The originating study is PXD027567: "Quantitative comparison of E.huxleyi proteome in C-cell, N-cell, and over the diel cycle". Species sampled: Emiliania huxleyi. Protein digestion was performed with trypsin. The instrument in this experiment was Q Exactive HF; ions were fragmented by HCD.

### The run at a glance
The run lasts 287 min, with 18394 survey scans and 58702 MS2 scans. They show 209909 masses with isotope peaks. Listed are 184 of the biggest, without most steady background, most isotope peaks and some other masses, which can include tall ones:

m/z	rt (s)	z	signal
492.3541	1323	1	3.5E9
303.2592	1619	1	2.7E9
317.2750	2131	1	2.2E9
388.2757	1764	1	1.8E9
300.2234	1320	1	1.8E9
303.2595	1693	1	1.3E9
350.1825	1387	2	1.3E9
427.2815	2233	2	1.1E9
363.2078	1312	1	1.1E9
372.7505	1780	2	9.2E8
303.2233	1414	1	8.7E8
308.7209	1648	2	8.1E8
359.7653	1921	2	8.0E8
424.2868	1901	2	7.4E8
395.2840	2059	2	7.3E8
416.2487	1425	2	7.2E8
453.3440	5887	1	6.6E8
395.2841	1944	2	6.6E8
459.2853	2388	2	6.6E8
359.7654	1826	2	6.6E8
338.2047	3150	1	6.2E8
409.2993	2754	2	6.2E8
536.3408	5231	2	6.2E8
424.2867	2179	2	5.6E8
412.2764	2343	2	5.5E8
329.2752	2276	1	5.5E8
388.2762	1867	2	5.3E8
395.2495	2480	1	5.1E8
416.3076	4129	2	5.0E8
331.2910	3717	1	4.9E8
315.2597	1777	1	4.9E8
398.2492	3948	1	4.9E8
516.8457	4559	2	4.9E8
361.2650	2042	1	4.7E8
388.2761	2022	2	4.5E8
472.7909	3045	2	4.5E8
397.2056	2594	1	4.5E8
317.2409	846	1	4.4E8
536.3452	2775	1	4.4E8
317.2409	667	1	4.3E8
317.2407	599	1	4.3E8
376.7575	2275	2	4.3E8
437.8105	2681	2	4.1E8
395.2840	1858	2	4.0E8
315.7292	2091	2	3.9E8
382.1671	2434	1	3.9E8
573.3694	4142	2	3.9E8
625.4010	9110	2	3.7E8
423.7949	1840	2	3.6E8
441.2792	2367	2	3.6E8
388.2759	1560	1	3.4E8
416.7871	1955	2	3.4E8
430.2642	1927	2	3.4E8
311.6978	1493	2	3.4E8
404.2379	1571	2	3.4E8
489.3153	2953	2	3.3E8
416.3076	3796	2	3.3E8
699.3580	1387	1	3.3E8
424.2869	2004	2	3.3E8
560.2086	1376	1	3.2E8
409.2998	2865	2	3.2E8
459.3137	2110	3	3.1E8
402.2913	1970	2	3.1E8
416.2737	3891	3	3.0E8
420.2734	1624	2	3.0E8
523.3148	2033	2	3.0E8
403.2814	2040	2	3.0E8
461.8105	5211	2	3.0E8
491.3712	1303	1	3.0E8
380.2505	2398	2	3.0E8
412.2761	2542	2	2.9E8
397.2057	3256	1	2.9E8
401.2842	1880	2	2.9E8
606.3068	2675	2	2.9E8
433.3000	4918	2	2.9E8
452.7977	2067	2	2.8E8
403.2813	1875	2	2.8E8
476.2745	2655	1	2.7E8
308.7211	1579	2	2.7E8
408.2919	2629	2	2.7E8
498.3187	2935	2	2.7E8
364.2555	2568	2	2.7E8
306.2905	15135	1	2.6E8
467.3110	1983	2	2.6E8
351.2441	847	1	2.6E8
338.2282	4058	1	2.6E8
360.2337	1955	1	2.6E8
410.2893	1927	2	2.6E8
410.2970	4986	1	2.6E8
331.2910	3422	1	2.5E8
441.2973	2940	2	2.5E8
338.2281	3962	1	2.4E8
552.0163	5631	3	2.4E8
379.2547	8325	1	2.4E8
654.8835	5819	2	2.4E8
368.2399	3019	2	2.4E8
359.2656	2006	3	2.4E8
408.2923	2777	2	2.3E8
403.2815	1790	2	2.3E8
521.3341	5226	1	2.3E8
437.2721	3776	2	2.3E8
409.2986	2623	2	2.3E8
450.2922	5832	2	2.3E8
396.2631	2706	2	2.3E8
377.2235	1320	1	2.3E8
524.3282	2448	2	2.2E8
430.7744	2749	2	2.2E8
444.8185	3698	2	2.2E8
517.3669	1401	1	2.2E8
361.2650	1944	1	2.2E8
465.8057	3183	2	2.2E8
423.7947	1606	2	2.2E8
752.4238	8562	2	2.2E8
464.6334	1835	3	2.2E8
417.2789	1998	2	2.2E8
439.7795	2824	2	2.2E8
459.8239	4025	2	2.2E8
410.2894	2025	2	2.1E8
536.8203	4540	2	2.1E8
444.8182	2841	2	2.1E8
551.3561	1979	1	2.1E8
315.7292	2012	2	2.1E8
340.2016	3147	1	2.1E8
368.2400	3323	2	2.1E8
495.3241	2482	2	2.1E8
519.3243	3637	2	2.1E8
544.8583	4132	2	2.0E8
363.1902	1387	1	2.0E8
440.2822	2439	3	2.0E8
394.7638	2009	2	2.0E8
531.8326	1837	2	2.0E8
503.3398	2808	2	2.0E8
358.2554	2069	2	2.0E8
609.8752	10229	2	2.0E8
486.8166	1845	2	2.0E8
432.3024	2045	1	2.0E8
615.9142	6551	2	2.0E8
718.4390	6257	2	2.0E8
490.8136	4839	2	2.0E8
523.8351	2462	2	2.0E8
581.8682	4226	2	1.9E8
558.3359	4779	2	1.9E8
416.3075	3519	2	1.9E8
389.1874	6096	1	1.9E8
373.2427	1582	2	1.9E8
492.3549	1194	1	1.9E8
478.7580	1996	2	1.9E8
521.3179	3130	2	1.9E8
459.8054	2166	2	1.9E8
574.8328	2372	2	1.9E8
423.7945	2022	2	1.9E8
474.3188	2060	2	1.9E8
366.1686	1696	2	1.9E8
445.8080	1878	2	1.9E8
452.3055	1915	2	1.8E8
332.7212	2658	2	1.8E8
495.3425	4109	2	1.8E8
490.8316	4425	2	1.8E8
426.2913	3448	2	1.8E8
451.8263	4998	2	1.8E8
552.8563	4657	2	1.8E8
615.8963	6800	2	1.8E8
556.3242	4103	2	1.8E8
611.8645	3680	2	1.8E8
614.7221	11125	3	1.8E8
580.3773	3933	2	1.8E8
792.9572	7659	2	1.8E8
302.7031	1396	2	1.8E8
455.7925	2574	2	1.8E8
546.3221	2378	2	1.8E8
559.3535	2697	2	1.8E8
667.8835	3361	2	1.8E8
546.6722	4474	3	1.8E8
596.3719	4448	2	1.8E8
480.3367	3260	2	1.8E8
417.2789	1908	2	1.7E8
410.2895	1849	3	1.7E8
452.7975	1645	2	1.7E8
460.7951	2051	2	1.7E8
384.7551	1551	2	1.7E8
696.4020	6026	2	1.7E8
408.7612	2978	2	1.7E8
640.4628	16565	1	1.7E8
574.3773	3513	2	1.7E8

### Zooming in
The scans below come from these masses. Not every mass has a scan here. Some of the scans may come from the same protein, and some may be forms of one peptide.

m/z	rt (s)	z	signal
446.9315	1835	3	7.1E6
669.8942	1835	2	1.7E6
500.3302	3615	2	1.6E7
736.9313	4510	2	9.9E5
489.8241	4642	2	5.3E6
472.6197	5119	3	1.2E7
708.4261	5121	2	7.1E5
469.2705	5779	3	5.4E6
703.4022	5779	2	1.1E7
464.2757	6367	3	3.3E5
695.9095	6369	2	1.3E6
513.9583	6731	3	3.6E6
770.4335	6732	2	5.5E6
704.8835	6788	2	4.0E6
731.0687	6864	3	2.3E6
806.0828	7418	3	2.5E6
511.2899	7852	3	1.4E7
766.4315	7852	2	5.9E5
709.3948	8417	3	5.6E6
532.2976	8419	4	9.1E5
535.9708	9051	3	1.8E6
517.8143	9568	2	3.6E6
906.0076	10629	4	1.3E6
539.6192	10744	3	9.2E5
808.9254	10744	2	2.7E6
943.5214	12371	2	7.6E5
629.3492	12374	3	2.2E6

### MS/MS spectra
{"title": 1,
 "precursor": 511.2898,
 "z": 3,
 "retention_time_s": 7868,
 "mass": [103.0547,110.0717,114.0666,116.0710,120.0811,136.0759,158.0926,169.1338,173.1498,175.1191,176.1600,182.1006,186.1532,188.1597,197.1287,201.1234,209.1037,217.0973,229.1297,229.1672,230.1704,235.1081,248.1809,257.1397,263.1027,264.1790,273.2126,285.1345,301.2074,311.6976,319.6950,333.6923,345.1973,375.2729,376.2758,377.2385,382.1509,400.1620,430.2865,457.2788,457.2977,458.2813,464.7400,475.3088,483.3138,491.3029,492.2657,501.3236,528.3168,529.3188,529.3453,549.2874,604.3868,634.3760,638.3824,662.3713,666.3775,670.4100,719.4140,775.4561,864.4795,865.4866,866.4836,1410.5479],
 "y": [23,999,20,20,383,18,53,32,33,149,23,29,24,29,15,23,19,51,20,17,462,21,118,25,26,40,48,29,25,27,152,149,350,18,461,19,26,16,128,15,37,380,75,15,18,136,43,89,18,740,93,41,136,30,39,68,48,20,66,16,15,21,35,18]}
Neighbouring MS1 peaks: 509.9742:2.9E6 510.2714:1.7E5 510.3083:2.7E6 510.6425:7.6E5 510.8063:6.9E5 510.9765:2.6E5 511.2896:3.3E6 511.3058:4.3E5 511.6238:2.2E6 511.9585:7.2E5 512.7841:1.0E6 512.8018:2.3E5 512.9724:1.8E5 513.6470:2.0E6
Annotated peaks: y1 at 376.2758, y2 at 491.3029, y3 at 604.3868, y4 at 719.4140, y5 at 866.4836, b1 at 345.1973, b2 at 458.2813, b3 at 529.3188, b4 at 666.3775, b4²⁺ at 333.6923, b6²⁺ at 464.7400, a2 at 430.2865, a3 at 501.3236, a4 at 638.3824, internal AH at 209.1037, internal FD-CO at 235.1081, internal HF-CO at 257.1397, internal FD at 263.1027, internal HF at 285.1345, internal HFD at 400.1620, Imm-H at 110.0717, Imm-F at 120.0811, cleaved tag at 230.1704
Likeliest peptide: (tmt)-DIAHFDLDK(tmt)
P(correct): 0.99
From: Assimilatory sulfite reductase (ferredoxin) (EHUX00137_LOCUS41674, A0A7S3TPT7)

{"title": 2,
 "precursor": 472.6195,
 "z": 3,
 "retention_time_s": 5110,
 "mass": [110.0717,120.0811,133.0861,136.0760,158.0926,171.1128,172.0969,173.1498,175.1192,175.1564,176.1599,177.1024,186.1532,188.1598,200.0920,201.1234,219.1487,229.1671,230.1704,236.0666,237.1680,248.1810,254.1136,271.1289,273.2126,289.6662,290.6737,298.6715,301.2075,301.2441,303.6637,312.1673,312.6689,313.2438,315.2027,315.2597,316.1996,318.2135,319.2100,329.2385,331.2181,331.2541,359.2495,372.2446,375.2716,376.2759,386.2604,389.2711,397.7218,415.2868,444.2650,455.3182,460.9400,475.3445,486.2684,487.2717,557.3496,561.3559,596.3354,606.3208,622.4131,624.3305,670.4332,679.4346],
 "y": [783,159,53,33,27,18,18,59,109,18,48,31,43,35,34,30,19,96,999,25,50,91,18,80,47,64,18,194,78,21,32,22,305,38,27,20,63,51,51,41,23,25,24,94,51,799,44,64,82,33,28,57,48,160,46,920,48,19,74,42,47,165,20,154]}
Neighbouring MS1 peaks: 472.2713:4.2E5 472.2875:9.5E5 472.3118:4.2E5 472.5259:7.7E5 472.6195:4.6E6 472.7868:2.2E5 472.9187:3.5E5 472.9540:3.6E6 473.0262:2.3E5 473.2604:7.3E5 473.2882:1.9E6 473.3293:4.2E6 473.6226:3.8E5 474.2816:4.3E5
Annotated peaks: y1 at 376.2759, y2 at 475.3445, y3 at 622.4131, y4 at 679.4346, b1 at 301.2075, b2 at 372.2446, b3 at 487.2717, b4 at 624.3305, b4²⁺ at 312.6689, b6²⁺ at 397.7218, y1-NH3 at 359.2495, b4-H2O at 606.3208, b4-H2O²⁺ at 303.6637, a1 at 273.2126, a4 at 596.3354, internal LG at 171.1128, Imm-H at 110.0717, Imm-F at 120.0811, cleaved tag at 230.1704
Likeliest peptide: (tmt)-AADHLGFVK(tmt)
P(correct): 0.99
From: Assimilatory sulfite reductase (ferredoxin) (EHUX00137_LOCUS41674, A0A7S3TPT7)

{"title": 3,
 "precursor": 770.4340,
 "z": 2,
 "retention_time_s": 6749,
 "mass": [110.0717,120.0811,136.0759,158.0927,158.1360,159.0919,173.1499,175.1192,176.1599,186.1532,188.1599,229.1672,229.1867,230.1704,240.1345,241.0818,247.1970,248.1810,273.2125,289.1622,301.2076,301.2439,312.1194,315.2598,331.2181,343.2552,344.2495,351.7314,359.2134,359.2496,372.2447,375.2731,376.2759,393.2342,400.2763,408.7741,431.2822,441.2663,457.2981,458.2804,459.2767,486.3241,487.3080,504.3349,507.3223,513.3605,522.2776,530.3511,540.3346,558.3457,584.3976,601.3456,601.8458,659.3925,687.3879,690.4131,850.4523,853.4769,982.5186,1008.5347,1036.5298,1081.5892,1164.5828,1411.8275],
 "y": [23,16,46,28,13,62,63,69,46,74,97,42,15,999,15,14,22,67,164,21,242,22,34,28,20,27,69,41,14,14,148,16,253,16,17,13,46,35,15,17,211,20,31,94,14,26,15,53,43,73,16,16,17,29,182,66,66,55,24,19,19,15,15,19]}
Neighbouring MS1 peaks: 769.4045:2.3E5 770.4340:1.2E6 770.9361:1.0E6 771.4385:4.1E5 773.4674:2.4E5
Annotated peaks: y1 at 376.2759, y2 at 504.3349, y3 at 690.4131, y4 at 853.4769, y5 at 982.5186, y6 at 1081.5892, b1 at 301.2076, b2 at 372.2447, b3 at 459.2767, b4 at 558.3457, b5 at 687.3879, b6 at 850.4523, b7 at 1036.5298, b8 at 1164.5828, y1-NH3 at 359.2496, y2-H2O at 486.3241, y2-NH3 at 487.3080, b3-H2O at 441.2663, b4-H2O at 540.3346, a1 at 273.2125, a2 at 344.2495, a3 at 431.2822, a4 at 530.3511, a5 at 659.3925, a7 at 1008.5347, Imm-Y at 136.0759, Imm-W at 159.0919, cleaved tag at 230.1704
Likeliest peptide: (tmt)-AASVEYWQK(tmt)
P(correct): 0.99
From: Assimilatory sulfite reductase (ferredoxin) (EHUX00137_LOCUS41674, A0A7S3TPT7)

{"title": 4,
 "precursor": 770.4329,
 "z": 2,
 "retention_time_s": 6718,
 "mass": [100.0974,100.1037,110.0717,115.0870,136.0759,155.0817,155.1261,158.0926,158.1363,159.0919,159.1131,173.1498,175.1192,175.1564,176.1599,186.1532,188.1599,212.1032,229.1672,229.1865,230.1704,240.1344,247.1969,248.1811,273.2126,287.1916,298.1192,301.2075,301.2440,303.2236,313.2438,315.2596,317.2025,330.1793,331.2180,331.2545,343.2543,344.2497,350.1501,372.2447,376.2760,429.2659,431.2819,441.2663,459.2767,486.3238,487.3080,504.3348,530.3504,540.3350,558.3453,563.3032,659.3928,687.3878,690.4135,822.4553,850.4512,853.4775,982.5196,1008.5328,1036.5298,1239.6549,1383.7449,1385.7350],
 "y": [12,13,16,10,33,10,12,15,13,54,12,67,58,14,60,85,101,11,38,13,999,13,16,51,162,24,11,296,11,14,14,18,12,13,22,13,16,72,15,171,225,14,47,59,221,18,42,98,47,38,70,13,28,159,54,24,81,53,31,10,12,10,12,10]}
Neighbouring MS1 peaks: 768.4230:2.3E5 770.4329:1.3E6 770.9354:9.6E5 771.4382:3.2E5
The same precursor as scan 3. Shared peaks include scan 3's b5, b6, b7, y1, y2, y3, y4 and y5.
Annotated peaks: y1 at 376.2760, y2 at 504.3348, y3 at 690.4135, y4 at 853.4775, y5 at 982.5196, y8 at 1239.6549, b1 at 301.2075, b2 at 372.2447, b3 at 459.2767, b4 at 558.3453, b5 at 687.3878, b6 at 850.4512, b7 at 1036.5298, y2-H2O at 486.3238, y2-NH3 at 487.3080, b3-H2O at 441.2663, b4-H2O at 540.3350, a1 at 273.2126, a2 at 344.2497, a3 at 431.2819, a4 at 530.3504, a5 at 659.3928, a6 at 822.4553, a7 at 1008.5328, internal YW at 350.1501, Imm-Y at 136.0759, Imm-W at 159.0919, cleaved tag at 230.1704
Likeliest peptide: (tmt)-AASVEYWQK(tmt)
P(correct): 0.99
From: Assimilatory sulfite reductase (ferredoxin) (EHUX00137_LOCUS41674, A0A7S3TPT7)

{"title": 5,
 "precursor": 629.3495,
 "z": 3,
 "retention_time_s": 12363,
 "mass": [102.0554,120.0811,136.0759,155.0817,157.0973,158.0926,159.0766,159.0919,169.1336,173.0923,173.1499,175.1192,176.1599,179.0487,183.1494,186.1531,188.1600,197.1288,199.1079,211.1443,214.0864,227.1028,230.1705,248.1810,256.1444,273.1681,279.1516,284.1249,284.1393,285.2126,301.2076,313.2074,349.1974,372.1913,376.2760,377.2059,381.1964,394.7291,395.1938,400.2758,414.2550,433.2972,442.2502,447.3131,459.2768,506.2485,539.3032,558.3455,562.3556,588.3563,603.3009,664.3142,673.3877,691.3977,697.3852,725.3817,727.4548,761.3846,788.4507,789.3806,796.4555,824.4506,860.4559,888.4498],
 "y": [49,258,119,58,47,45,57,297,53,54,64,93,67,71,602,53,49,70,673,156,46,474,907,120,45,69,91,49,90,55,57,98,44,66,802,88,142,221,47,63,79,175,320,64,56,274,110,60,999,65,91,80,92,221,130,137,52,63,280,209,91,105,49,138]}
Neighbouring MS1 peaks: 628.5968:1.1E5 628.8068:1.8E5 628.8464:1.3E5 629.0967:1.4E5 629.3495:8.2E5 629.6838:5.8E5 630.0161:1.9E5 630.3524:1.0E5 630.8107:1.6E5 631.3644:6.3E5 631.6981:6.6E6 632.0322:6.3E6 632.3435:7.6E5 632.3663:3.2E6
Annotated peaks: y1 at 376.2760, y2 at 562.3556, y3 at 691.3977, y4 at 788.4507, y4²⁺ at 394.7291, b1 at 377.2059, b2 at 506.2485, b3 at 603.3009, b4 at 789.3806, b5 at 888.4498, y2-NH3²⁺ at 273.1681, y3-H2O at 673.3877, b2-CH4SO at 442.2502, b3-CH4SO at 539.3032, b4-CH4SO at 725.3817, b5-CH4SO at 824.4506, a4 at 761.3846, a5 at 860.4559, Imm-E at 102.0554, Imm-W at 159.0919, cleaved tag at 230.1705
Likeliest peptide: (tmt)-M(ox)EPWVPLPEWK(tmt)
P(correct): 0.99
From: Assimilatory sulfite reductase (ferredoxin) (EHUX00137_LOCUS41674, A0A7S3TPT7)

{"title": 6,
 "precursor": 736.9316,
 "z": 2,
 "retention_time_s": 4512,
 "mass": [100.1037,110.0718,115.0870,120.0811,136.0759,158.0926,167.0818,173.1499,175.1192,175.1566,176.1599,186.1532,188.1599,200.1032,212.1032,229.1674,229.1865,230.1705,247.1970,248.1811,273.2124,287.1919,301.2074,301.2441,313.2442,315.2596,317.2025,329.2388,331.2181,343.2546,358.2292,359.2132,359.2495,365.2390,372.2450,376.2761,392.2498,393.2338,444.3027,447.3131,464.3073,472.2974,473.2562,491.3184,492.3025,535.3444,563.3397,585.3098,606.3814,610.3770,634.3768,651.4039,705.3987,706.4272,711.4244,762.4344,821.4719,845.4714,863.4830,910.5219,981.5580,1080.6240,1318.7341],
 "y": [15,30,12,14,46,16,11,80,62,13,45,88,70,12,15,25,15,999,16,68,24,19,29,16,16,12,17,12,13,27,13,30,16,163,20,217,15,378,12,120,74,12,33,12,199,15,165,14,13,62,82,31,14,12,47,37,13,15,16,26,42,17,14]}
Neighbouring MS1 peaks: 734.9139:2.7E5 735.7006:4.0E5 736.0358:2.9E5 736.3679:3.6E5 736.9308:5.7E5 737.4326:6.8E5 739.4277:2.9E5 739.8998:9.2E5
Annotated peaks: y1 at 376.2761, y2 at 447.3131, y3 at 610.3770, y4 at 711.4244, y6 at 910.5219, y7 at 981.5580, y8 at 1080.6240, b1 at 393.2338, b2 at 492.3025, b3 at 563.3397, b4 at 634.3768, b5 at 762.4344, b6 at 863.4830, y1-NH3 at 359.2495, y5-H2O at 821.4719, b6-H2O at 845.4714, a1 at 365.2390, a2 at 464.3073, a3 at 535.3444, a4 at 606.3814, internal AQ at 200.1032, Imm-Y at 136.0759, cleaved tag at 230.1705
Likeliest peptide: (tmt)-YVAAQTYAK(tmt)
P(correct): 0.99
From: Assimilatory sulfite reductase (ferredoxin) (EHUX00137_LOCUS41674, A0A7S3TPT7)

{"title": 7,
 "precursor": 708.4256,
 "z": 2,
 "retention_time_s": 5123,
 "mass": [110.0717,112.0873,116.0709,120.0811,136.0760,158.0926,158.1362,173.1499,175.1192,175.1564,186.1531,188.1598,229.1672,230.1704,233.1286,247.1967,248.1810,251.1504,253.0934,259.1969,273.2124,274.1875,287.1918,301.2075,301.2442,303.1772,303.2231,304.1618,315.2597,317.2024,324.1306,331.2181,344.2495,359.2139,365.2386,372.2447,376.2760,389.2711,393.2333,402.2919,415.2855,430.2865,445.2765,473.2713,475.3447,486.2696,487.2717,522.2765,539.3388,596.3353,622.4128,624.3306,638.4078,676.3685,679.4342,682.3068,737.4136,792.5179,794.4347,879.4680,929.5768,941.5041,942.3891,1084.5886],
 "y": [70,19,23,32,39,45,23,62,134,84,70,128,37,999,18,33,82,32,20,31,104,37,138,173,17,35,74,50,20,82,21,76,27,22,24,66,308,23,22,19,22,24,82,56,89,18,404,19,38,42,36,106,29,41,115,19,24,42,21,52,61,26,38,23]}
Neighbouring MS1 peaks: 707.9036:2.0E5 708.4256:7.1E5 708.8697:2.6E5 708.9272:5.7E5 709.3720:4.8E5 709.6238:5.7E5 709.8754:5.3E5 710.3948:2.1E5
The same neutral mass as scan 2, at another charge and at about the same time. Shared peaks include scan 2's b1, b2, b3, b4, y1, y2, y3 and y4.
Annotated peaks: y1 at 376.2760, y2 at 475.3447, y3 at 622.4128, y4 at 679.4342, y5 at 792.5179, y6 at 929.5768, b1 at 301.2075, b2 at 372.2447, b3 at 487.2717, b4 at 624.3306, b5 at 737.4136, b6 at 794.4347, b7 at 941.5041, a1 at 273.2124, a2 at 344.2495, a4 at 596.3353, internal ADH at 324.1306, Imm-H at 110.0717, Imm-F at 120.0811, cleaved tag at 230.1704
Likeliest peptide: (tmt)-AADHLGFVK(tmt)
P(correct): 0.99
From: Assimilatory sulfite reductase (ferredoxin) (EHUX00137_LOCUS41674, A0A7S3TPT7)

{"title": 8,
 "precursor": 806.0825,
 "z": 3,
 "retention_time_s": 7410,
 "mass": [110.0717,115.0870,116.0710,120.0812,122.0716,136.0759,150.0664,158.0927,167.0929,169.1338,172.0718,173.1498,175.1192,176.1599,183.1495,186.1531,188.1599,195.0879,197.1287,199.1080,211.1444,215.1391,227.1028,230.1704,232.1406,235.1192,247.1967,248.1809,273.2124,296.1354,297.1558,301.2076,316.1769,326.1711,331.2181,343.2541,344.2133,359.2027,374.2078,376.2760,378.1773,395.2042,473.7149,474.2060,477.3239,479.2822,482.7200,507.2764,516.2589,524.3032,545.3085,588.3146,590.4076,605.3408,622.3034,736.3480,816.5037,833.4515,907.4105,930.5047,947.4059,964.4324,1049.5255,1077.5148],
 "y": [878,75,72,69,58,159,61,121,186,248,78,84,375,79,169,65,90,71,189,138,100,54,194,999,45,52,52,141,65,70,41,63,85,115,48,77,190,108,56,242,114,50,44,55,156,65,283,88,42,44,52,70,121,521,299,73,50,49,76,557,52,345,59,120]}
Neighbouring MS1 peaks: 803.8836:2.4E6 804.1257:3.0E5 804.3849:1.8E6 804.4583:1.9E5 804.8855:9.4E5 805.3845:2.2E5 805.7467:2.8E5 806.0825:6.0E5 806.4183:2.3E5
Annotated peaks: y1 at 175.1192, y2 at 232.1406, y3 at 395.2042, y5 at 605.3408, y7 at 833.4515, y8 at 930.5047, b1 at 344.2133, b2 at 507.2764, b3 at 622.3034, b4 at 736.3480, b6 at 907.4105, b7 at 964.4324, b8 at 1077.5148, y1-NH3 at 158.0927, y3-NH3 at 378.1773, y5-NH3 at 588.3146, b7-NH3 at 947.4059, a2 at 479.2822, a8 at 1049.5255, internal GH-CO at 167.0929, internal PV-CO at 169.1338, internal NG at 172.0718, internal PI-CO at 183.1495, internal GH at 195.0879, internal PV at 197.1287, internal EP-CO at 199.1080, internal PI at 211.1444, internal IT at 215.1391, internal EP at 227.1028, internal HP at 235.1192, internal TGH at 296.1354, internal PVE at 326.1711, internal PIY at 374.2078, Imm-H at 110.0717, Imm-Y at 136.0759, cleaved tag at 230.1704
Likeliest peptide: (tmt)-NYDNGNGIITGHPVEPIYGR isolated at M+1
P(correct): 0.99
From: Assimilatory sulfite reductase (ferredoxin) (EHUX00137_LOCUS41674, A0A7S3TPT7)

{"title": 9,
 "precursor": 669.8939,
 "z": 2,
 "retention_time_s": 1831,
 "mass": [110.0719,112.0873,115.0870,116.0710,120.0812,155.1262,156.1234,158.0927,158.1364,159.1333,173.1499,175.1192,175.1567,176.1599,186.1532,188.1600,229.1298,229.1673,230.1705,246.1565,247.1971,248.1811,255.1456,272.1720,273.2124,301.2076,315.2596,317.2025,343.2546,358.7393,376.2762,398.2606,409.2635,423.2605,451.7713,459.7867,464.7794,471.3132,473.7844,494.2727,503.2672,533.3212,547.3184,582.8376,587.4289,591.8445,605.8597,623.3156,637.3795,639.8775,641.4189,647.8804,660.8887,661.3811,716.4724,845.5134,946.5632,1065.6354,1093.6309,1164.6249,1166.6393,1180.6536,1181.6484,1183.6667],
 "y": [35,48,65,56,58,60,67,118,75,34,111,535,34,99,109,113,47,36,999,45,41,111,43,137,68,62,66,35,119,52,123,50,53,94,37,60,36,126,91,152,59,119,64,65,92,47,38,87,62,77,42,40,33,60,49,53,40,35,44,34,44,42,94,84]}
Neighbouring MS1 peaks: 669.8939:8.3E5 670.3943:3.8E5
Annotated peaks: y1 at 175.1192, y2 at 246.1565, y4 at 494.2727, y5 at 623.3156, b1 at 587.4289, b2 at 716.4724, b3 at 845.5134, b4 at 946.5632, b4²⁺ at 473.7844, b5 at 1093.6309, b5²⁺ at 547.3184, b6²⁺ at 582.8376, y1-NH3 at 158.0927, y2-NH3 at 229.1298, b4-H2O²⁺ at 464.7794, a5 at 1065.6354, precursor-H2O²⁺ at 660.8887, precursor-NH3²⁺ at 661.3811, Imm-R-NH3 at 112.0873, Imm-F at 120.0812, cleaved tag at 230.1705
Likeliest peptide: (tmt)-K(tmt)EETFAR
P(correct): 0.99
From: Assimilatory sulfite reductase (ferredoxin) (EHUX00137_LOCUS41674, A0A7S3TPT7)

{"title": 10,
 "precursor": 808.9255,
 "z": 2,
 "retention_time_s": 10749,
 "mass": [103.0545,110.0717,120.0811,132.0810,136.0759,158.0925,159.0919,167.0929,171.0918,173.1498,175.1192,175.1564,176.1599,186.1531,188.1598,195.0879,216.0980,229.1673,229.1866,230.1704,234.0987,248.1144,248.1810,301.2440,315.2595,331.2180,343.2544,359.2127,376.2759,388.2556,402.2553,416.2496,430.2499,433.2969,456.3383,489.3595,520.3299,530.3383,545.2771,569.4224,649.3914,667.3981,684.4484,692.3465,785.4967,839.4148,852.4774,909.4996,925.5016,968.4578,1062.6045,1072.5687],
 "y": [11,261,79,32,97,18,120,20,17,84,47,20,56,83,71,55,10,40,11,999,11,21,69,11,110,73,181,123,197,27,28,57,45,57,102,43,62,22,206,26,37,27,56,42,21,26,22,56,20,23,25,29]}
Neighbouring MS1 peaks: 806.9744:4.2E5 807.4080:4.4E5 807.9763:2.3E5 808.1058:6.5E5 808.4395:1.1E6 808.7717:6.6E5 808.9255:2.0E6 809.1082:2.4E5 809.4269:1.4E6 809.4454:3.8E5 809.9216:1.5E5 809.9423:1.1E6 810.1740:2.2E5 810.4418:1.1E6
Annotated peaks: y1 at 376.2759, y2 at 489.3595, y3 at 649.3914, y5 at 925.5016, y6 at 1072.5687, b1 at 359.2127, b2 at 430.2499, b3 at 545.2771, b4 at 692.3465, b5 at 839.4148, b6 at 968.4578, a1 at 331.2180, a2 at 402.2553, Imm-F at 120.0811, cleaved tag at 230.1704
Likeliest peptide: (tmt)-EADFFEC(cam)LK(tmt)
P(correct): 0.99
From: Assimilatory sulfite reductase (ferredoxin) (EHUX00137_LOCUS41674, A0A7S3TPT7)

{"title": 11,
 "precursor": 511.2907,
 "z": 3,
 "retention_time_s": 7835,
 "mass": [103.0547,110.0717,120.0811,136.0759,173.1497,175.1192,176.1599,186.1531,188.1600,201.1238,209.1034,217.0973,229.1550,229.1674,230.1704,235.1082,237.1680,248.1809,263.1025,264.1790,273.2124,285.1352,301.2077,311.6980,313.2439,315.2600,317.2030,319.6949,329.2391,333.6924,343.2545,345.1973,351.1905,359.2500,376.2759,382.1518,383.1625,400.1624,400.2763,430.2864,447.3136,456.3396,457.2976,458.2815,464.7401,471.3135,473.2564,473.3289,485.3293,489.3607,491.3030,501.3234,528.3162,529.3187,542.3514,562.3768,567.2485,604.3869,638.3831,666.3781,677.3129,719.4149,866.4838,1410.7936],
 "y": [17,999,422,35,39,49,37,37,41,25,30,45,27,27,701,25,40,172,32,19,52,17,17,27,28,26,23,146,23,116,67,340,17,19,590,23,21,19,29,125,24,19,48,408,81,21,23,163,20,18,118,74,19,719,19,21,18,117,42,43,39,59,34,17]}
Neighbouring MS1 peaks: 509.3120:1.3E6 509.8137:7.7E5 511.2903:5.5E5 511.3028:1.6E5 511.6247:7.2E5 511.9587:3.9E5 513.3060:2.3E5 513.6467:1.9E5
Same precursor as scan 1. Recurring here: scan 1's b4, b4²⁺, b6²⁺, y1, y2, y3, y4 and y5.
Annotated peaks: y1 at 376.2759, y2 at 491.3030, y3 at 604.3869, y4 at 719.4149, y5 at 866.4838, b1 at 345.1973, b2 at 458.2815, b3 at 529.3187, b4 at 666.3781, b4²⁺ at 333.6924, b6²⁺ at 464.7401, y1-NH3 at 359.2500, a1 at 317.2030, a2 at 430.2864, a3 at 501.3234, a4 at 638.3831, internal AH at 209.1034, internal FD-CO at 235.1082, internal FD at 263.1025, internal HF at 285.1352, internal HFD at 400.1624, Imm-H at 110.0717, Imm-F at 120.0811, cleaved tag at 230.1704
Likeliest peptide: (tmt)-DIAHFDLDK(tmt)
P(correct): 0.99
From: Assimilatory sulfite reductase (ferredoxin) (EHUX00137_LOCUS41674, A0A7S3TPT7)

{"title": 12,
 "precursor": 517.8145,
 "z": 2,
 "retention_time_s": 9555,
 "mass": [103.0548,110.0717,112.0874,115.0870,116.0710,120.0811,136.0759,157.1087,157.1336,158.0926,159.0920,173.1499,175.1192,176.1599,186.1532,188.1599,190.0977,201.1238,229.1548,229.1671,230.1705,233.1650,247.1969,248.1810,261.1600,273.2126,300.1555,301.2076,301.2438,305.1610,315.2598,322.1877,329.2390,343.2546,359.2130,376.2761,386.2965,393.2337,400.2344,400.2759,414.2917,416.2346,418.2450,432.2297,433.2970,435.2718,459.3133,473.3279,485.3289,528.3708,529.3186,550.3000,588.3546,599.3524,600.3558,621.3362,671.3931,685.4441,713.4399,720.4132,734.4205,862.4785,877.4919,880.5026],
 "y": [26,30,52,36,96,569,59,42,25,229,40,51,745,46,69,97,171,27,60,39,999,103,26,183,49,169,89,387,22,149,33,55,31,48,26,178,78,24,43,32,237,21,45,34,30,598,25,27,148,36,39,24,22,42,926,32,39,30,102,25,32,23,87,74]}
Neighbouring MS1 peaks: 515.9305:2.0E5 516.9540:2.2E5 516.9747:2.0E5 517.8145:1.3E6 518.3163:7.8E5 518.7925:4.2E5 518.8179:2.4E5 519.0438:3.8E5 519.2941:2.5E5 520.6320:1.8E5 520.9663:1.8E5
Annotated peaks: y1 at 175.1192, y2 at 322.1877, y3 at 435.2718, y4 at 550.3000, y5 at 621.3362, y6 at 734.4205, b1 at 301.2076, b2 at 414.2917, b3 at 485.3289, b4 at 600.3558, b5 at 713.4399, y1-H2O at 157.1087, y1-NH3 at 158.0926, y2-NH3 at 305.1610, y3-NH3 at 418.2450, a1 at 273.2126, a2 at 386.2965, a5 at 685.4441, internal LF-CO at 233.1650, internal LF at 261.1600, internal IAD at 300.1555, Imm-R-NH3 at 112.0874, Imm-F at 120.0811, cleaved tag at 230.1705
Likeliest peptide: (tmt)-AIADLFR
P(correct): 0.99
From: Assimilatory sulfite reductase (ferredoxin) (EHUX00137_LOCUS41674, A0A7S3TPT7)

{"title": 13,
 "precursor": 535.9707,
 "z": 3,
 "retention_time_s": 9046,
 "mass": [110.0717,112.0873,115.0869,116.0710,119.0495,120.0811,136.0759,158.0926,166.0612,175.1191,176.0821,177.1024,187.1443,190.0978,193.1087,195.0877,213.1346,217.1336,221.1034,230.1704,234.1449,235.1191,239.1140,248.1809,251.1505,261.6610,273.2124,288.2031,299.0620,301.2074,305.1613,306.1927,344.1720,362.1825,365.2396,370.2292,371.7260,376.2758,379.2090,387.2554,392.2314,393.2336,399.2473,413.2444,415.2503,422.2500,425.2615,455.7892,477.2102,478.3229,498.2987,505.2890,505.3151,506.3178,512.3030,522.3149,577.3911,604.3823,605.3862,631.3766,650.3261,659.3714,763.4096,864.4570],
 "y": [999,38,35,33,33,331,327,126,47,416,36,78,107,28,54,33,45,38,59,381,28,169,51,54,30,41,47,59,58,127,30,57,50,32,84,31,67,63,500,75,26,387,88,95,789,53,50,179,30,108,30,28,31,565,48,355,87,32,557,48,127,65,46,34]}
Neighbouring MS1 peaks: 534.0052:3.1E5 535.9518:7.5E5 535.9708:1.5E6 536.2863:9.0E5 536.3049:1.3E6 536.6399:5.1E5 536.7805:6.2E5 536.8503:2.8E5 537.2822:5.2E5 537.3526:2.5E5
Annotated peaks: y1 at 175.1191, y3 at 379.2090, y6 at 650.3261, y7 at 763.4096, y8 at 864.4570, b1 at 393.2336, b2 at 506.3178, b3 at 605.3862, b4²⁺ at 371.7260, b5²⁺ at 422.2500, y1-NH3 at 158.0926, y2-NH3 at 305.1613, y3-NH3 at 362.1825, y4-NH3 at 477.2102, b5-H2O²⁺ at 413.2444, b7-H2O²⁺ at 498.2987, a1 at 365.2396, a2 at 478.3229, a3 at 577.3911, internal HT-H2O at 221.1034, internal HT at 239.1140, Imm-H at 110.0717, Imm-R-NH3 at 112.0873, Imm-F at 120.0811, Imm-Y at 136.0759, cleaved tag at 230.1704
Likeliest peptide: (tmt)-YLVHTLGVDGFR
P(correct): 0.99
From: Assimilatory sulfite reductase (ferredoxin) (EHUX00137_LOCUS41674, A0A7S3TPT7)
Looks chimeric with: (tmt)-ANPFYFDPHLR, 3+, precursor 535.95. Ions: y2 at 288.2031, b2 at 415.2503, y3 at 425.2615, b3 at 512.3030, y4 at 522.3149, b4 at 659.3714

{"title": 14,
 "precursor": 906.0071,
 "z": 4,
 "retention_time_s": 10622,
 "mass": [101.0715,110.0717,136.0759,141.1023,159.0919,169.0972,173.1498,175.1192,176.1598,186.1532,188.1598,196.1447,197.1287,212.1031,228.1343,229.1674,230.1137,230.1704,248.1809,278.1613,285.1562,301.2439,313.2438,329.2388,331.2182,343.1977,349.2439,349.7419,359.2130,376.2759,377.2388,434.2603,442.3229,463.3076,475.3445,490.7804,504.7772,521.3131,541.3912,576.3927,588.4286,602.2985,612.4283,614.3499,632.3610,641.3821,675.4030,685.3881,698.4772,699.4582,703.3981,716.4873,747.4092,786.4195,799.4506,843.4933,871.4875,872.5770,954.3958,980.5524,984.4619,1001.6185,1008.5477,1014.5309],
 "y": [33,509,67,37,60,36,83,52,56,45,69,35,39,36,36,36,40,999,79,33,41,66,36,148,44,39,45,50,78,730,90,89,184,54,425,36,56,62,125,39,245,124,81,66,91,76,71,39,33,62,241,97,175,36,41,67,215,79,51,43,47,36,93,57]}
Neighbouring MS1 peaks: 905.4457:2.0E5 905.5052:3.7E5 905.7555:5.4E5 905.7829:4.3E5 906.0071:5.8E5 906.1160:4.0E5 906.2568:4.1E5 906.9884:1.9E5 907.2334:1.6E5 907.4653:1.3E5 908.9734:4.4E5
Annotated peaks: y1 at 376.2759, y2 at 475.3445, y3 at 588.4286, y4 at 716.4873, y6 at 872.5770, y7 at 1001.6185, b1 at 377.2388, b2 at 434.2603, b4 at 632.3610, b5 at 703.3981, b7 at 871.4875, b8 at 1008.5477, b8²⁺ at 504.7772, y4-H2O at 698.4772, y4-NH3 at 699.4582, b4-H2O at 614.3499, b5-H2O at 685.3881, a1 at 349.2439, a5 at 675.4030, a7 at 843.4933, a8 at 980.5524, internal AP-CO at 141.1023, internal AP at 169.0972, internal TQ-H2O at 212.1031, internal NL at 228.1343, internal TQ at 230.1137, internal GVQ at 285.1562, internal PADK(tmt) at 641.3821, Imm-Q at 101.0715, Imm-H at 110.0717, Imm-W at 159.0919, cleaved tag at 230.1704
Likeliest peptide: (tmt)-FGPTAPAHPADK(tmt)PWTNLETQEGVQLVK(tmt) isolated at M+2
P(correct): 0.90
From: Assimilatory sulfite reductase (ferredoxin) (EHUX00137_LOCUS41674, A0A7S3TPT7)

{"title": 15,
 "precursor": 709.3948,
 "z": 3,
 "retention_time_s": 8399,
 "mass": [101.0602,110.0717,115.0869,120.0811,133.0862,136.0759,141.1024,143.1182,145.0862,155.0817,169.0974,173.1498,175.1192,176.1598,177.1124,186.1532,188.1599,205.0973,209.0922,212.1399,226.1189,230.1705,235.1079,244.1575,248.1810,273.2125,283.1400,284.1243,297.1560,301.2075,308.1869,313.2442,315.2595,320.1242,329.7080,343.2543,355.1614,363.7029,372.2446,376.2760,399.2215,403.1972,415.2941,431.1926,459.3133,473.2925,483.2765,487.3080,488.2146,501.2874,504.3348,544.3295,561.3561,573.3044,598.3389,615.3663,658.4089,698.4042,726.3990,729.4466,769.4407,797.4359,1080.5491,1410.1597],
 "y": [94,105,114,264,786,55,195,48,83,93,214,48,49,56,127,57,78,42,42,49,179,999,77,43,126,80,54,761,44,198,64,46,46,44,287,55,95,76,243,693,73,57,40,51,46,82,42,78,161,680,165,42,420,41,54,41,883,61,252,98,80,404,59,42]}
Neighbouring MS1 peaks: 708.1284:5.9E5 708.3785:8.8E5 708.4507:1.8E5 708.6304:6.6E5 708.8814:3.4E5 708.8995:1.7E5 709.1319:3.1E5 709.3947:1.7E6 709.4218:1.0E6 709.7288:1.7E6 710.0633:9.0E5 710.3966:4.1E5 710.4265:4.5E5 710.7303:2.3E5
Annotated peaks: y1 at 376.2760, y2 at 504.3348, y3 at 561.3561, y4 at 658.4089, y4²⁺ at 329.7080, y5 at 729.4466, b1 at 301.2075, b2 at 372.2446, b3 at 501.2874, b4 at 598.3389, b5 at 726.3990, b6 at 797.4359, b9 at 1080.5491, y2-NH3 at 487.3080, y2-NH3²⁺ at 244.1575, y3-NH3 at 544.3295, b3-H2O at 483.2765, a1 at 273.2125, a3 at 473.2925, a5 at 698.4042, a6 at 769.4407, internal AP-CO at 141.1024, internal PG at 155.0817, internal AP at 169.0974, internal FG at 205.0973, internal PQ at 226.1189, internal PGQ at 283.1400, internal PAD at 284.1243, internal PQA at 297.1560, internal DFG at 320.1242, internal EPQ at 355.1614, internal PADF at 431.1926, internal PADFG at 488.2146, Imm-F at 120.0811, cleaved tag at 230.1705
Likeliest peptide: (tmt)-AAEPQAPADFGLAPGQK(tmt)
P(correct): 0.99
From: Assimilatory sulfite reductase (ferredoxin) (EHUX00137_LOCUS41674, A0A7S3TPT7)

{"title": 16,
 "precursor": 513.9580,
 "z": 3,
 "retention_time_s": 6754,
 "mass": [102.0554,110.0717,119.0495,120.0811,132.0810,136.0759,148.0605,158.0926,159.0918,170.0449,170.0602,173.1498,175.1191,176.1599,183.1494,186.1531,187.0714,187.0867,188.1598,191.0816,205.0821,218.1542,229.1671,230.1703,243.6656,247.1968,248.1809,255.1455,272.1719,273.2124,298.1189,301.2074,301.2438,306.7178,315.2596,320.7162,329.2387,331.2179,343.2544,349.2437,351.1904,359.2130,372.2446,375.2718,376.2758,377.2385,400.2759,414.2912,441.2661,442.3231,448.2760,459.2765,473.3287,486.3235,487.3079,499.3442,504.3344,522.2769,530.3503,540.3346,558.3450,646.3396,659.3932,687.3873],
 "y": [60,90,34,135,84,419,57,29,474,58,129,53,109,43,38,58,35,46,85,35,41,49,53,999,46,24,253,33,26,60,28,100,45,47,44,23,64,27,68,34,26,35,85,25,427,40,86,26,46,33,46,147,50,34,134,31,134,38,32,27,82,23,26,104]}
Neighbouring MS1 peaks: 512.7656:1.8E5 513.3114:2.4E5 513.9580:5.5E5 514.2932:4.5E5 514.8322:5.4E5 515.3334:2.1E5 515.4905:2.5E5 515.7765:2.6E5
The same neutral mass as scan 4, at another charge. Recurring here: scan 4's b1, b2, b3, b4, b5, y1 and y2.
Annotated peaks: y1 at 376.2758, y2 at 504.3344, b1 at 301.2074, b2 at 372.2446, b3 at 459.2765, b4 at 558.3450, b5 at 687.3873, y2-H2O at 486.3235, y2-NH3 at 487.3079, b3-H2O at 441.2661, b4-H2O at 540.3346, a1 at 273.2124, a4 at 530.3503, a5 at 659.3932, Imm-E at 102.0554, Imm-Y at 136.0759, Imm-W at 159.0918, cleaved tag at 230.1703
Likeliest peptide: (tmt)-AASVEYWQK(tmt)
P(correct): 0.99
From: Assimilatory sulfite reductase (ferredoxin) (EHUX00137_LOCUS41674, A0A7S3TPT7)

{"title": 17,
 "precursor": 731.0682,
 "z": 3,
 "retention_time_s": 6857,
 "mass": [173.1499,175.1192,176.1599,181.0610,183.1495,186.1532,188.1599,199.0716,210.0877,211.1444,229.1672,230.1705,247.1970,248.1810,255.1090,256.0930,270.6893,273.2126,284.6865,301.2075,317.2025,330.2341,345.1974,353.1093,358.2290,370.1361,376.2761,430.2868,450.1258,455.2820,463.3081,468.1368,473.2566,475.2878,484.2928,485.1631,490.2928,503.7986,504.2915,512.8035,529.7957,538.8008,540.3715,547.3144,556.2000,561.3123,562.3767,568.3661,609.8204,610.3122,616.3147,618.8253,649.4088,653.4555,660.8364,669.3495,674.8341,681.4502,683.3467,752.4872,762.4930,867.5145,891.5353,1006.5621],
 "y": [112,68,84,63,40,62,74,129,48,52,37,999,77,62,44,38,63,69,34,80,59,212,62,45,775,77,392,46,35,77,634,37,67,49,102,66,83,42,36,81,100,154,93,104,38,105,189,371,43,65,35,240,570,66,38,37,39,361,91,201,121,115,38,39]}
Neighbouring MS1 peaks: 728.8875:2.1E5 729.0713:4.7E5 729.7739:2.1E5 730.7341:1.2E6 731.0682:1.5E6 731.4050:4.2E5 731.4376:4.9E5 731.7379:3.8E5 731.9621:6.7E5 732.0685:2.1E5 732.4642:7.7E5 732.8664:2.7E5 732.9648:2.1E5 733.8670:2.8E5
Annotated peaks: y1 at 376.2761, y2 at 463.3081, y3 at 562.3767, y4 at 649.4088, y5 at 762.4930, y6 at 891.5353, y7 at 1006.5621, b1 at 358.2290, b2 at 455.2820, b3 at 568.3661, b4 at 681.4502, b5 at 752.4872, b6 at 867.5145, a1 at 330.2341, a3 at 540.3715, a4 at 653.4555, internal PL-CO at 183.1495, internal PL at 211.1444, cleaved tag at 230.1705
Likeliest peptide: (tmt)-QPLLADM(ox)GNDEISVSK(tmt)
P(correct): 0.90
From: Assimilatory sulfite reductase (ferredoxin) (EHUX00137_LOCUS41674, A0A7S3TPT7)

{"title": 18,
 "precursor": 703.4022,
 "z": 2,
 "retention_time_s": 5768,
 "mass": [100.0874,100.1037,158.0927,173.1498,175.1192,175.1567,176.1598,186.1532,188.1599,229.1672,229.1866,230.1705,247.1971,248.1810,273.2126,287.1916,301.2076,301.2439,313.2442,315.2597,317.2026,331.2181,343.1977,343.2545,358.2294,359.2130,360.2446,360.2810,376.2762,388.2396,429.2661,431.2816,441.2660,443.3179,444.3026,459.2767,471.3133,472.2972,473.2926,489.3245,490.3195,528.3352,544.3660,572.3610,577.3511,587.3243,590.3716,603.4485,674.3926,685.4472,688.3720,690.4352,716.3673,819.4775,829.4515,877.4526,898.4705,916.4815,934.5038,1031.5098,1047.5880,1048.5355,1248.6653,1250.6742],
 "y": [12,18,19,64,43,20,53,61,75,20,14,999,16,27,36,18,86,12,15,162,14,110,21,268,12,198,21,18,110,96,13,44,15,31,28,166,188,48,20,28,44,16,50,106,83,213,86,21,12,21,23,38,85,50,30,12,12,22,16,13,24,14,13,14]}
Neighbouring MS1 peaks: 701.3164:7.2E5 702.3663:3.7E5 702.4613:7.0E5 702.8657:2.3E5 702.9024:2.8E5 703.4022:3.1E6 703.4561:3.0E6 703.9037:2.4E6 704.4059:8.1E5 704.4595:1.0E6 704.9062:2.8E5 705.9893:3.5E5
Annotated peaks: y1 at 376.2762, y2 at 490.3195, y3 at 577.3511, y4 at 690.4352, y5 at 819.4775, y6 at 934.5038, y7 at 1047.5880, b1 at 359.2130, b2 at 472.2972, b3 at 587.3243, b4 at 716.3673, b5 at 829.4515, b6 at 916.4815, y2-NH3 at 473.2926, b6-H2O at 898.4705, a1 at 331.2181, a2 at 444.3026, a4 at 688.3720, cleaved tag at 230.1705
Likeliest peptide: (tmt)-ELDELSNK(tmt)
P(correct): 0.99
From: Assimilatory sulfite reductase (ferredoxin) (EHUX00137_LOCUS41674, A0A7S3TPT7)

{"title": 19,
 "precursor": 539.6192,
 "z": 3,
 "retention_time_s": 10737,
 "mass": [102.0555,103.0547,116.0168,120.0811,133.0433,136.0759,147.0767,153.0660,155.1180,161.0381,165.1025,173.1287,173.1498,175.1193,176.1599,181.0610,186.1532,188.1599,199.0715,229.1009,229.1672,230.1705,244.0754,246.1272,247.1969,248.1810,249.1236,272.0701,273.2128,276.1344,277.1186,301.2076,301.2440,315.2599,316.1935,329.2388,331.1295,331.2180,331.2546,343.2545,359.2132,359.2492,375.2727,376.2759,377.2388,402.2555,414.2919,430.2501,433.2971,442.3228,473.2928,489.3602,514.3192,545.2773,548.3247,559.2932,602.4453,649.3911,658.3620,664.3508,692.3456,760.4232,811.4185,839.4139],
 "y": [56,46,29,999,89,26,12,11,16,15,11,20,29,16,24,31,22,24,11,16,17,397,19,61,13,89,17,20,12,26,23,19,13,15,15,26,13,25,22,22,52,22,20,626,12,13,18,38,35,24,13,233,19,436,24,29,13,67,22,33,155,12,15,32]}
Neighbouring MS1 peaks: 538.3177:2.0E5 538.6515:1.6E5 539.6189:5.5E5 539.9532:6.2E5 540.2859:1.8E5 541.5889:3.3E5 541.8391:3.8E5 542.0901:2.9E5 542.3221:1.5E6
Same neutral mass as scan 10, at another charge and at about the same time. Shared peaks include that scan's b1, b2, b3, b4, b5, y1, y2 and y3.
Annotated peaks: y1 at 376.2759, y2 at 489.3602, y3 at 649.3911, b1 at 359.2132, b2 at 430.2501, b3 at 545.2773, b4 at 692.3456, b5 at 839.4139, y1-NH3 at 359.2492, y4-H2O at 760.4232, a1 at 331.2180, a2 at 402.2555, a4 at 664.3508, a5 at 811.4185, internal FE-CO at 249.1236, internal FE at 277.1186, Imm-E at 102.0555, Imm-F at 120.0811, Imm-C(cam) at 133.0433, cleaved tag at 230.1705
Likeliest peptide: (tmt)-EADFFEC(cam)LK(tmt)
P(correct): 0.99
From: Assimilatory sulfite reductase (ferredoxin) (EHUX00137_LOCUS41674, A0A7S3TPT7)

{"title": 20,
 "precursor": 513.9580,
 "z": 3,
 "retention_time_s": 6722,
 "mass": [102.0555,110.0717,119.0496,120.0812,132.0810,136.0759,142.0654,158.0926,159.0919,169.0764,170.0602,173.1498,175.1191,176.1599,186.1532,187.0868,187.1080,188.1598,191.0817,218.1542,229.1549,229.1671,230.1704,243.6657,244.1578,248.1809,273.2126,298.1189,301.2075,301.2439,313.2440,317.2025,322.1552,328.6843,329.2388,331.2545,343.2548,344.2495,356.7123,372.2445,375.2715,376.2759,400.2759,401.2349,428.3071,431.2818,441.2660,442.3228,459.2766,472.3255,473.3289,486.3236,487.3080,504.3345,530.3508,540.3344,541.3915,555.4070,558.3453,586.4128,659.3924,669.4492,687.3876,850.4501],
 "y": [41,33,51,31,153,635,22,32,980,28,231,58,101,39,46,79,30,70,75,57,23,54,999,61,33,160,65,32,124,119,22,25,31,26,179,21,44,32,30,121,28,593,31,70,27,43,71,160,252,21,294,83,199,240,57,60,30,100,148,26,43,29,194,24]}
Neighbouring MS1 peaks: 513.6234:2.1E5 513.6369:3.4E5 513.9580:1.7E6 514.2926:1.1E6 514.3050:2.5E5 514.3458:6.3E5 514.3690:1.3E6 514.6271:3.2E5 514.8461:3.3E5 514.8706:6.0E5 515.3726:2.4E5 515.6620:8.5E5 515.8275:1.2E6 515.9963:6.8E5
The same precursor as scan 16. The peaks in common include that scan's b1, b2, b3, b4, b5, y1 and y2.
Annotated peaks: y1 at 376.2759, y2 at 504.3345, b1 at 301.2075, b2 at 372.2445, b3 at 459.2766, b4 at 558.3453, b5 at 687.3876, b6 at 850.4501, y2-H2O at 486.3236, y2-NH3 at 487.3080, y2-NH3²⁺ at 244.1578, b3-H2O at 441.2660, b4-H2O at 540.3344, a1 at 273.2126, a2 at 344.2495, a3 at 431.2818, a4 at 530.3508, a5 at 659.3924, internal SV at 187.1080, Imm-E at 102.0555, Imm-Y at 136.0759, Imm-W at 159.0919, cleaved tag at 230.1704
Likeliest peptide: (tmt)-AASVEYWQK(tmt)
P(correct): 0.99
From: Assimilatory sulfite reductase (ferredoxin) (EHUX00137_LOCUS41674, A0A7S3TPT7)

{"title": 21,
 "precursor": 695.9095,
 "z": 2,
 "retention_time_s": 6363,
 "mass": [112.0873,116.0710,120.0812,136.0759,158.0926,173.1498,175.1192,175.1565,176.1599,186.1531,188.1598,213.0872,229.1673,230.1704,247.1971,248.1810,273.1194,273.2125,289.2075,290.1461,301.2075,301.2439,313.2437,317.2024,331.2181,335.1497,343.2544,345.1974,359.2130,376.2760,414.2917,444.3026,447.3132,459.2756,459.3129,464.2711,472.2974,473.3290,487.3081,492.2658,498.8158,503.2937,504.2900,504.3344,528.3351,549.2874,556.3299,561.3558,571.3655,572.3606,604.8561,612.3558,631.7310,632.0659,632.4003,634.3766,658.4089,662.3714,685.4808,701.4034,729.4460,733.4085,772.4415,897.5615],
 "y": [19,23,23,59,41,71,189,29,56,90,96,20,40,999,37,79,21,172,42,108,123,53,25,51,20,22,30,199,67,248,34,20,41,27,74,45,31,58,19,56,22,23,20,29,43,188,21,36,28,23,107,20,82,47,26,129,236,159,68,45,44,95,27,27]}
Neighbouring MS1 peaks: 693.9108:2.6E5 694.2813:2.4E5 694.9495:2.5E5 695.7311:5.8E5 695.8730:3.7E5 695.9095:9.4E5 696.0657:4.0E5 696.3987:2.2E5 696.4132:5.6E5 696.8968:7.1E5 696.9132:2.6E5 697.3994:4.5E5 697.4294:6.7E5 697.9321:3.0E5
Against scan 15, this peptide measures about 735.36 Da lighter. Shared peaks include that scan's y1, y2, y3, y4 and y5. Shifted by that mass: scan 15's b9 to 345.1974 (b1 here).
Annotated peaks: y1 at 376.2760, y2 at 504.3344, y3 at 561.3558, y4 at 658.4089, y5 at 729.4460, b1 at 345.1974, b2 at 492.2658, b3 at 549.2874, b4 at 662.3714, b5 at 733.4085, y2-NH3 at 487.3081, a1 at 317.2024, a2 at 464.2711, a4 at 634.3766, Imm-F at 120.0812, cleaved tag at 230.1704
Likeliest peptide: (tmt)-DFGLAPGQK(tmt)
P(correct): 0.99
From: Assimilatory sulfite reductase (ferredoxin) (EHUX00137_LOCUS41674, A0A7S3TPT7)

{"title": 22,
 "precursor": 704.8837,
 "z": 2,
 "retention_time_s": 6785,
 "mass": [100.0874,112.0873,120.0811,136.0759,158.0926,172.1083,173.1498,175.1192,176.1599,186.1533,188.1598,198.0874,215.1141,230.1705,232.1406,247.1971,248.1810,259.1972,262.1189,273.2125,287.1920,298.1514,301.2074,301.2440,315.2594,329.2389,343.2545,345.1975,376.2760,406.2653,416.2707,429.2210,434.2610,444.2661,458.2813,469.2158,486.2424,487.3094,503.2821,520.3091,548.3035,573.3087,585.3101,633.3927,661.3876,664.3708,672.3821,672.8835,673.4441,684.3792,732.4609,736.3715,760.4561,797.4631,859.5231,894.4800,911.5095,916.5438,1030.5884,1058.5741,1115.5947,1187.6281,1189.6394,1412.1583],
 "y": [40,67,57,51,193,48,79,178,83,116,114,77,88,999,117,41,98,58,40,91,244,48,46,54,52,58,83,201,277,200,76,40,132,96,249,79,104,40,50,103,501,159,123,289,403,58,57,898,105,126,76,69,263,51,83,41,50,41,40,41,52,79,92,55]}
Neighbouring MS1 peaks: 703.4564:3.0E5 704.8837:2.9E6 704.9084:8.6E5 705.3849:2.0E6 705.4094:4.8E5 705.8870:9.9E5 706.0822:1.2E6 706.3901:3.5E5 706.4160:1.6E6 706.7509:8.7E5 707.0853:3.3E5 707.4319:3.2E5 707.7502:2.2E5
Annotated peaks: y1 at 175.1192, y2 at 232.1406, b1 at 287.1920, b2 at 434.2610, b3 at 548.3035, b4 at 661.3876, b5 at 760.4561, b6 at 859.5231, b7 at 916.5438, b9 at 1030.5884, y1-NH3 at 158.0926, y2-NH3 at 215.1141, y5-CH4SO at 429.2210, y6-CH4SO at 486.2424, y7-CH4SO at 585.3101, y8-CH4SO at 684.3792, y9-CH4SO at 797.4631, y10-CH4SO at 911.5095, y11-CH4SO at 1058.5741, a1 at 259.1972, a2 at 406.2653, a3 at 520.3091, a4 at 633.3927, a5 at 732.4609, precursor-CH4SO²⁺ at 672.8835, Imm-R-NH3 at 112.0873, Imm-F at 120.0811, cleaved tag at 230.1705
Likeliest peptide: (tmt)-GFNIVVGGGM(ox)GR
P(correct): 0.99
From: Assimilatory sulfite reductase (ferredoxin) (EHUX00137_LOCUS41674, A0A7S3TPT7)

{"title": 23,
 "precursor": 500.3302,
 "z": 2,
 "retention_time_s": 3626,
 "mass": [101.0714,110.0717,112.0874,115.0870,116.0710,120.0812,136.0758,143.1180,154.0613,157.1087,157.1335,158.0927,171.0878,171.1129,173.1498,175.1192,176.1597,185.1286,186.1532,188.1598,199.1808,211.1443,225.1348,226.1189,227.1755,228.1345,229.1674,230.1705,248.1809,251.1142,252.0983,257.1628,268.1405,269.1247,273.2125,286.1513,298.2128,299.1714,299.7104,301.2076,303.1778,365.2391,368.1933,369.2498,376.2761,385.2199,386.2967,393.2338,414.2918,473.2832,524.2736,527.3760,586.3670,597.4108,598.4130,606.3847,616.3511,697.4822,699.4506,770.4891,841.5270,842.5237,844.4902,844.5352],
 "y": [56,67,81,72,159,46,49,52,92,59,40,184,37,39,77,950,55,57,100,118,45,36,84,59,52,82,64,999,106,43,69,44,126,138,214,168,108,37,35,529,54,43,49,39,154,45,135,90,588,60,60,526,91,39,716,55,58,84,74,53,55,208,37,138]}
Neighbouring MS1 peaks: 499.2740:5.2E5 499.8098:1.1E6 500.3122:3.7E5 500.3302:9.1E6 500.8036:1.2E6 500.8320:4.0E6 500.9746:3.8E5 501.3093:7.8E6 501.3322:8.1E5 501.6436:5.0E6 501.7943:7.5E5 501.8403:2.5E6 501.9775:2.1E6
Annotated peaks: y1 at 175.1192, y2 at 303.1778, y4 at 473.2832, y5 at 586.3670, y6 at 699.4506, b1 at 301.2076, b2 at 414.2918, b3 at 527.3760, b4 at 598.4130, b5 at 697.4822, y1-H2O at 157.1087, y1-NH3 at 158.0927, y2-NH3 at 286.1513, y3-NH3 at 385.2199, a1 at 273.2125, a2 at 386.2967, internal AV-CO at 143.1180, internal IA-CO at 157.1335, internal AV at 171.1129, internal IA at 185.1286, internal II-CO at 199.1808, internal II at 227.1755, internal VQ at 228.1345, internal IIA at 298.2128, internal AVQ at 299.1714, Imm-Q at 101.0714, Imm-R-NH3 at 112.0874, cleaved tag at 230.1705
Likeliest peptide: (tmt)-AIIAVQR
P(correct): 0.80
Close rivals: (tmt)-AILAVQR 0.20
These differ only by I and L, which have the same mass.
From: Assimilatory sulfite reductase (ferredoxin) (EHUX00137_LOCUS41674, A0A7S3TPT7)

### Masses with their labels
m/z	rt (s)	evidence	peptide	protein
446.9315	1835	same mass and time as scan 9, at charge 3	(tmt)-K(tmt)EETFAR	Assimilatory sulfite reductase (ferredoxin) (A0A7S3TPT7)
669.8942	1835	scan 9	(tmt)-K(tmt)EETFAR	Assimilatory sulfite reductase (ferredoxin) (A0A7S3TPT7)
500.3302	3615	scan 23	(tmt)-AIIAVQR (I or L uncertain)	Assimilatory sulfite reductase (ferredoxin) (A0A7S3TPT7)
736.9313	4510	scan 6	(tmt)-YVAAQTYAK(tmt)	Assimilatory sulfite reductase (ferredoxin) (A0A7S3TPT7)
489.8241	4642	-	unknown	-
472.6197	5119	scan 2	(tmt)-AADHLGFVK(tmt)	Assimilatory sulfite reductase (ferredoxin) (A0A7S3TPT7)
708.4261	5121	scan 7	(tmt)-AADHLGFVK(tmt)	Assimilatory sulfite reductase (ferredoxin) (A0A7S3TPT7)
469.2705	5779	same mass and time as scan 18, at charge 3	(tmt)-ELDELSNK(tmt)	Assimilatory sulfite reductase (ferredoxin) (A0A7S3TPT7)
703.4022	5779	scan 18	(tmt)-ELDELSNK(tmt)	Assimilatory sulfite reductase (ferredoxin) (A0A7S3TPT7)
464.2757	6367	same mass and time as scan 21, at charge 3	(tmt)-DFGLAPGQK(tmt)	Assimilatory sulfite reductase (ferredoxin) (A0A7S3TPT7)
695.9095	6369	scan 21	(tmt)-DFGLAPGQK(tmt)	Assimilatory sulfite reductase (ferredoxin) (A0A7S3TPT7)
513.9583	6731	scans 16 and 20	(tmt)-AASVEYWQK(tmt)	Assimilatory sulfite reductase (ferredoxin) (A0A7S3TPT7)
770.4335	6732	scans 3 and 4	(tmt)-AASVEYWQK(tmt)	Assimilatory sulfite reductase (ferredoxin) (A0A7S3TPT7)
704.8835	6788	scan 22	(tmt)-GFNIVVGGGM(ox)GR	Assimilatory sulfite reductase (ferredoxin) (A0A7S3TPT7)
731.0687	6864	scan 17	(tmt)-QPLLADM(ox)GNDEISVSK(tmt)	Assimilatory sulfite reductase (ferredoxin) (A0A7S3TPT7)
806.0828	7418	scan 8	(tmt)-NYDNGNGIITGHPVEPIYGR isolated at M+1	Assimilatory sulfite reductase (ferredoxin) (A0A7S3TPT7)
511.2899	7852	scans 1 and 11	(tmt)-DIAHFDLDK(tmt)	Assimilatory sulfite reductase (ferredoxin) (A0A7S3TPT7)
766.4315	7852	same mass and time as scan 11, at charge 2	(tmt)-DIAHFDLDK(tmt)	Assimilatory sulfite reductase (ferredoxin) (A0A7S3TPT7)
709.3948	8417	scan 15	(tmt)-AAEPQAPADFGLAPGQK(tmt)	Assimilatory sulfite reductase (ferredoxin) (A0A7S3TPT7)
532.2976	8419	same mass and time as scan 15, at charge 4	(tmt)-AAEPQAPADFGLAPGQK(tmt)	Assimilatory sulfite reductase (ferredoxin) (A0A7S3TPT7)
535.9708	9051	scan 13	(tmt)-YLVHTLGVDGFR	Assimilatory sulfite reductase (ferredoxin) (A0A7S3TPT7)
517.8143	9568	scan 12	(tmt)-AIADLFR	Assimilatory sulfite reductase (ferredoxin) (A0A7S3TPT7)
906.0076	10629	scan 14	(tmt)-FGPTAPAHPADK(tmt)PWTNLETQEGVQLVK(tmt) isolated at M+2	Assimilatory sulfite reductase (ferredoxin) (A0A7S3TPT7)
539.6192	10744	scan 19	(tmt)-EADFFEC(cam)LK(tmt)	Assimilatory sulfite reductase (ferredoxin) (A0A7S3TPT7)
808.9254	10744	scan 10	(tmt)-EADFFEC(cam)LK(tmt)	Assimilatory sulfite reductase (ferredoxin) (A0A7S3TPT7)
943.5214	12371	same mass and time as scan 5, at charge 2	(tmt)-M(ox)EPWVPLPEWK(tmt)	Assimilatory sulfite reductase (ferredoxin) (A0A7S3TPT7)
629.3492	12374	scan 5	(tmt)-M(ox)EPWVPLPEWK(tmt)	Assimilatory sulfite reductase (ferredoxin) (A0A7S3TPT7)

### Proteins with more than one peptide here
- Scans 1, 2, 3, 4, 5, 6, 7, 8, 9, 10, 11, 12, 13, 14, 15, 16, 17, 18, 19, 20, 21, 22 and 23: 17 peptides of Assimilatory sulfite reductase (ferredoxin) (EHUX00137_LOCUS41674, A0A7S3TPT7). These scans cover residues 38-81, 89-104, 153-160, 222-237, 253-270, 273-292, 333-344, 348-379, 394-405 and 416-426 of its 717 residues.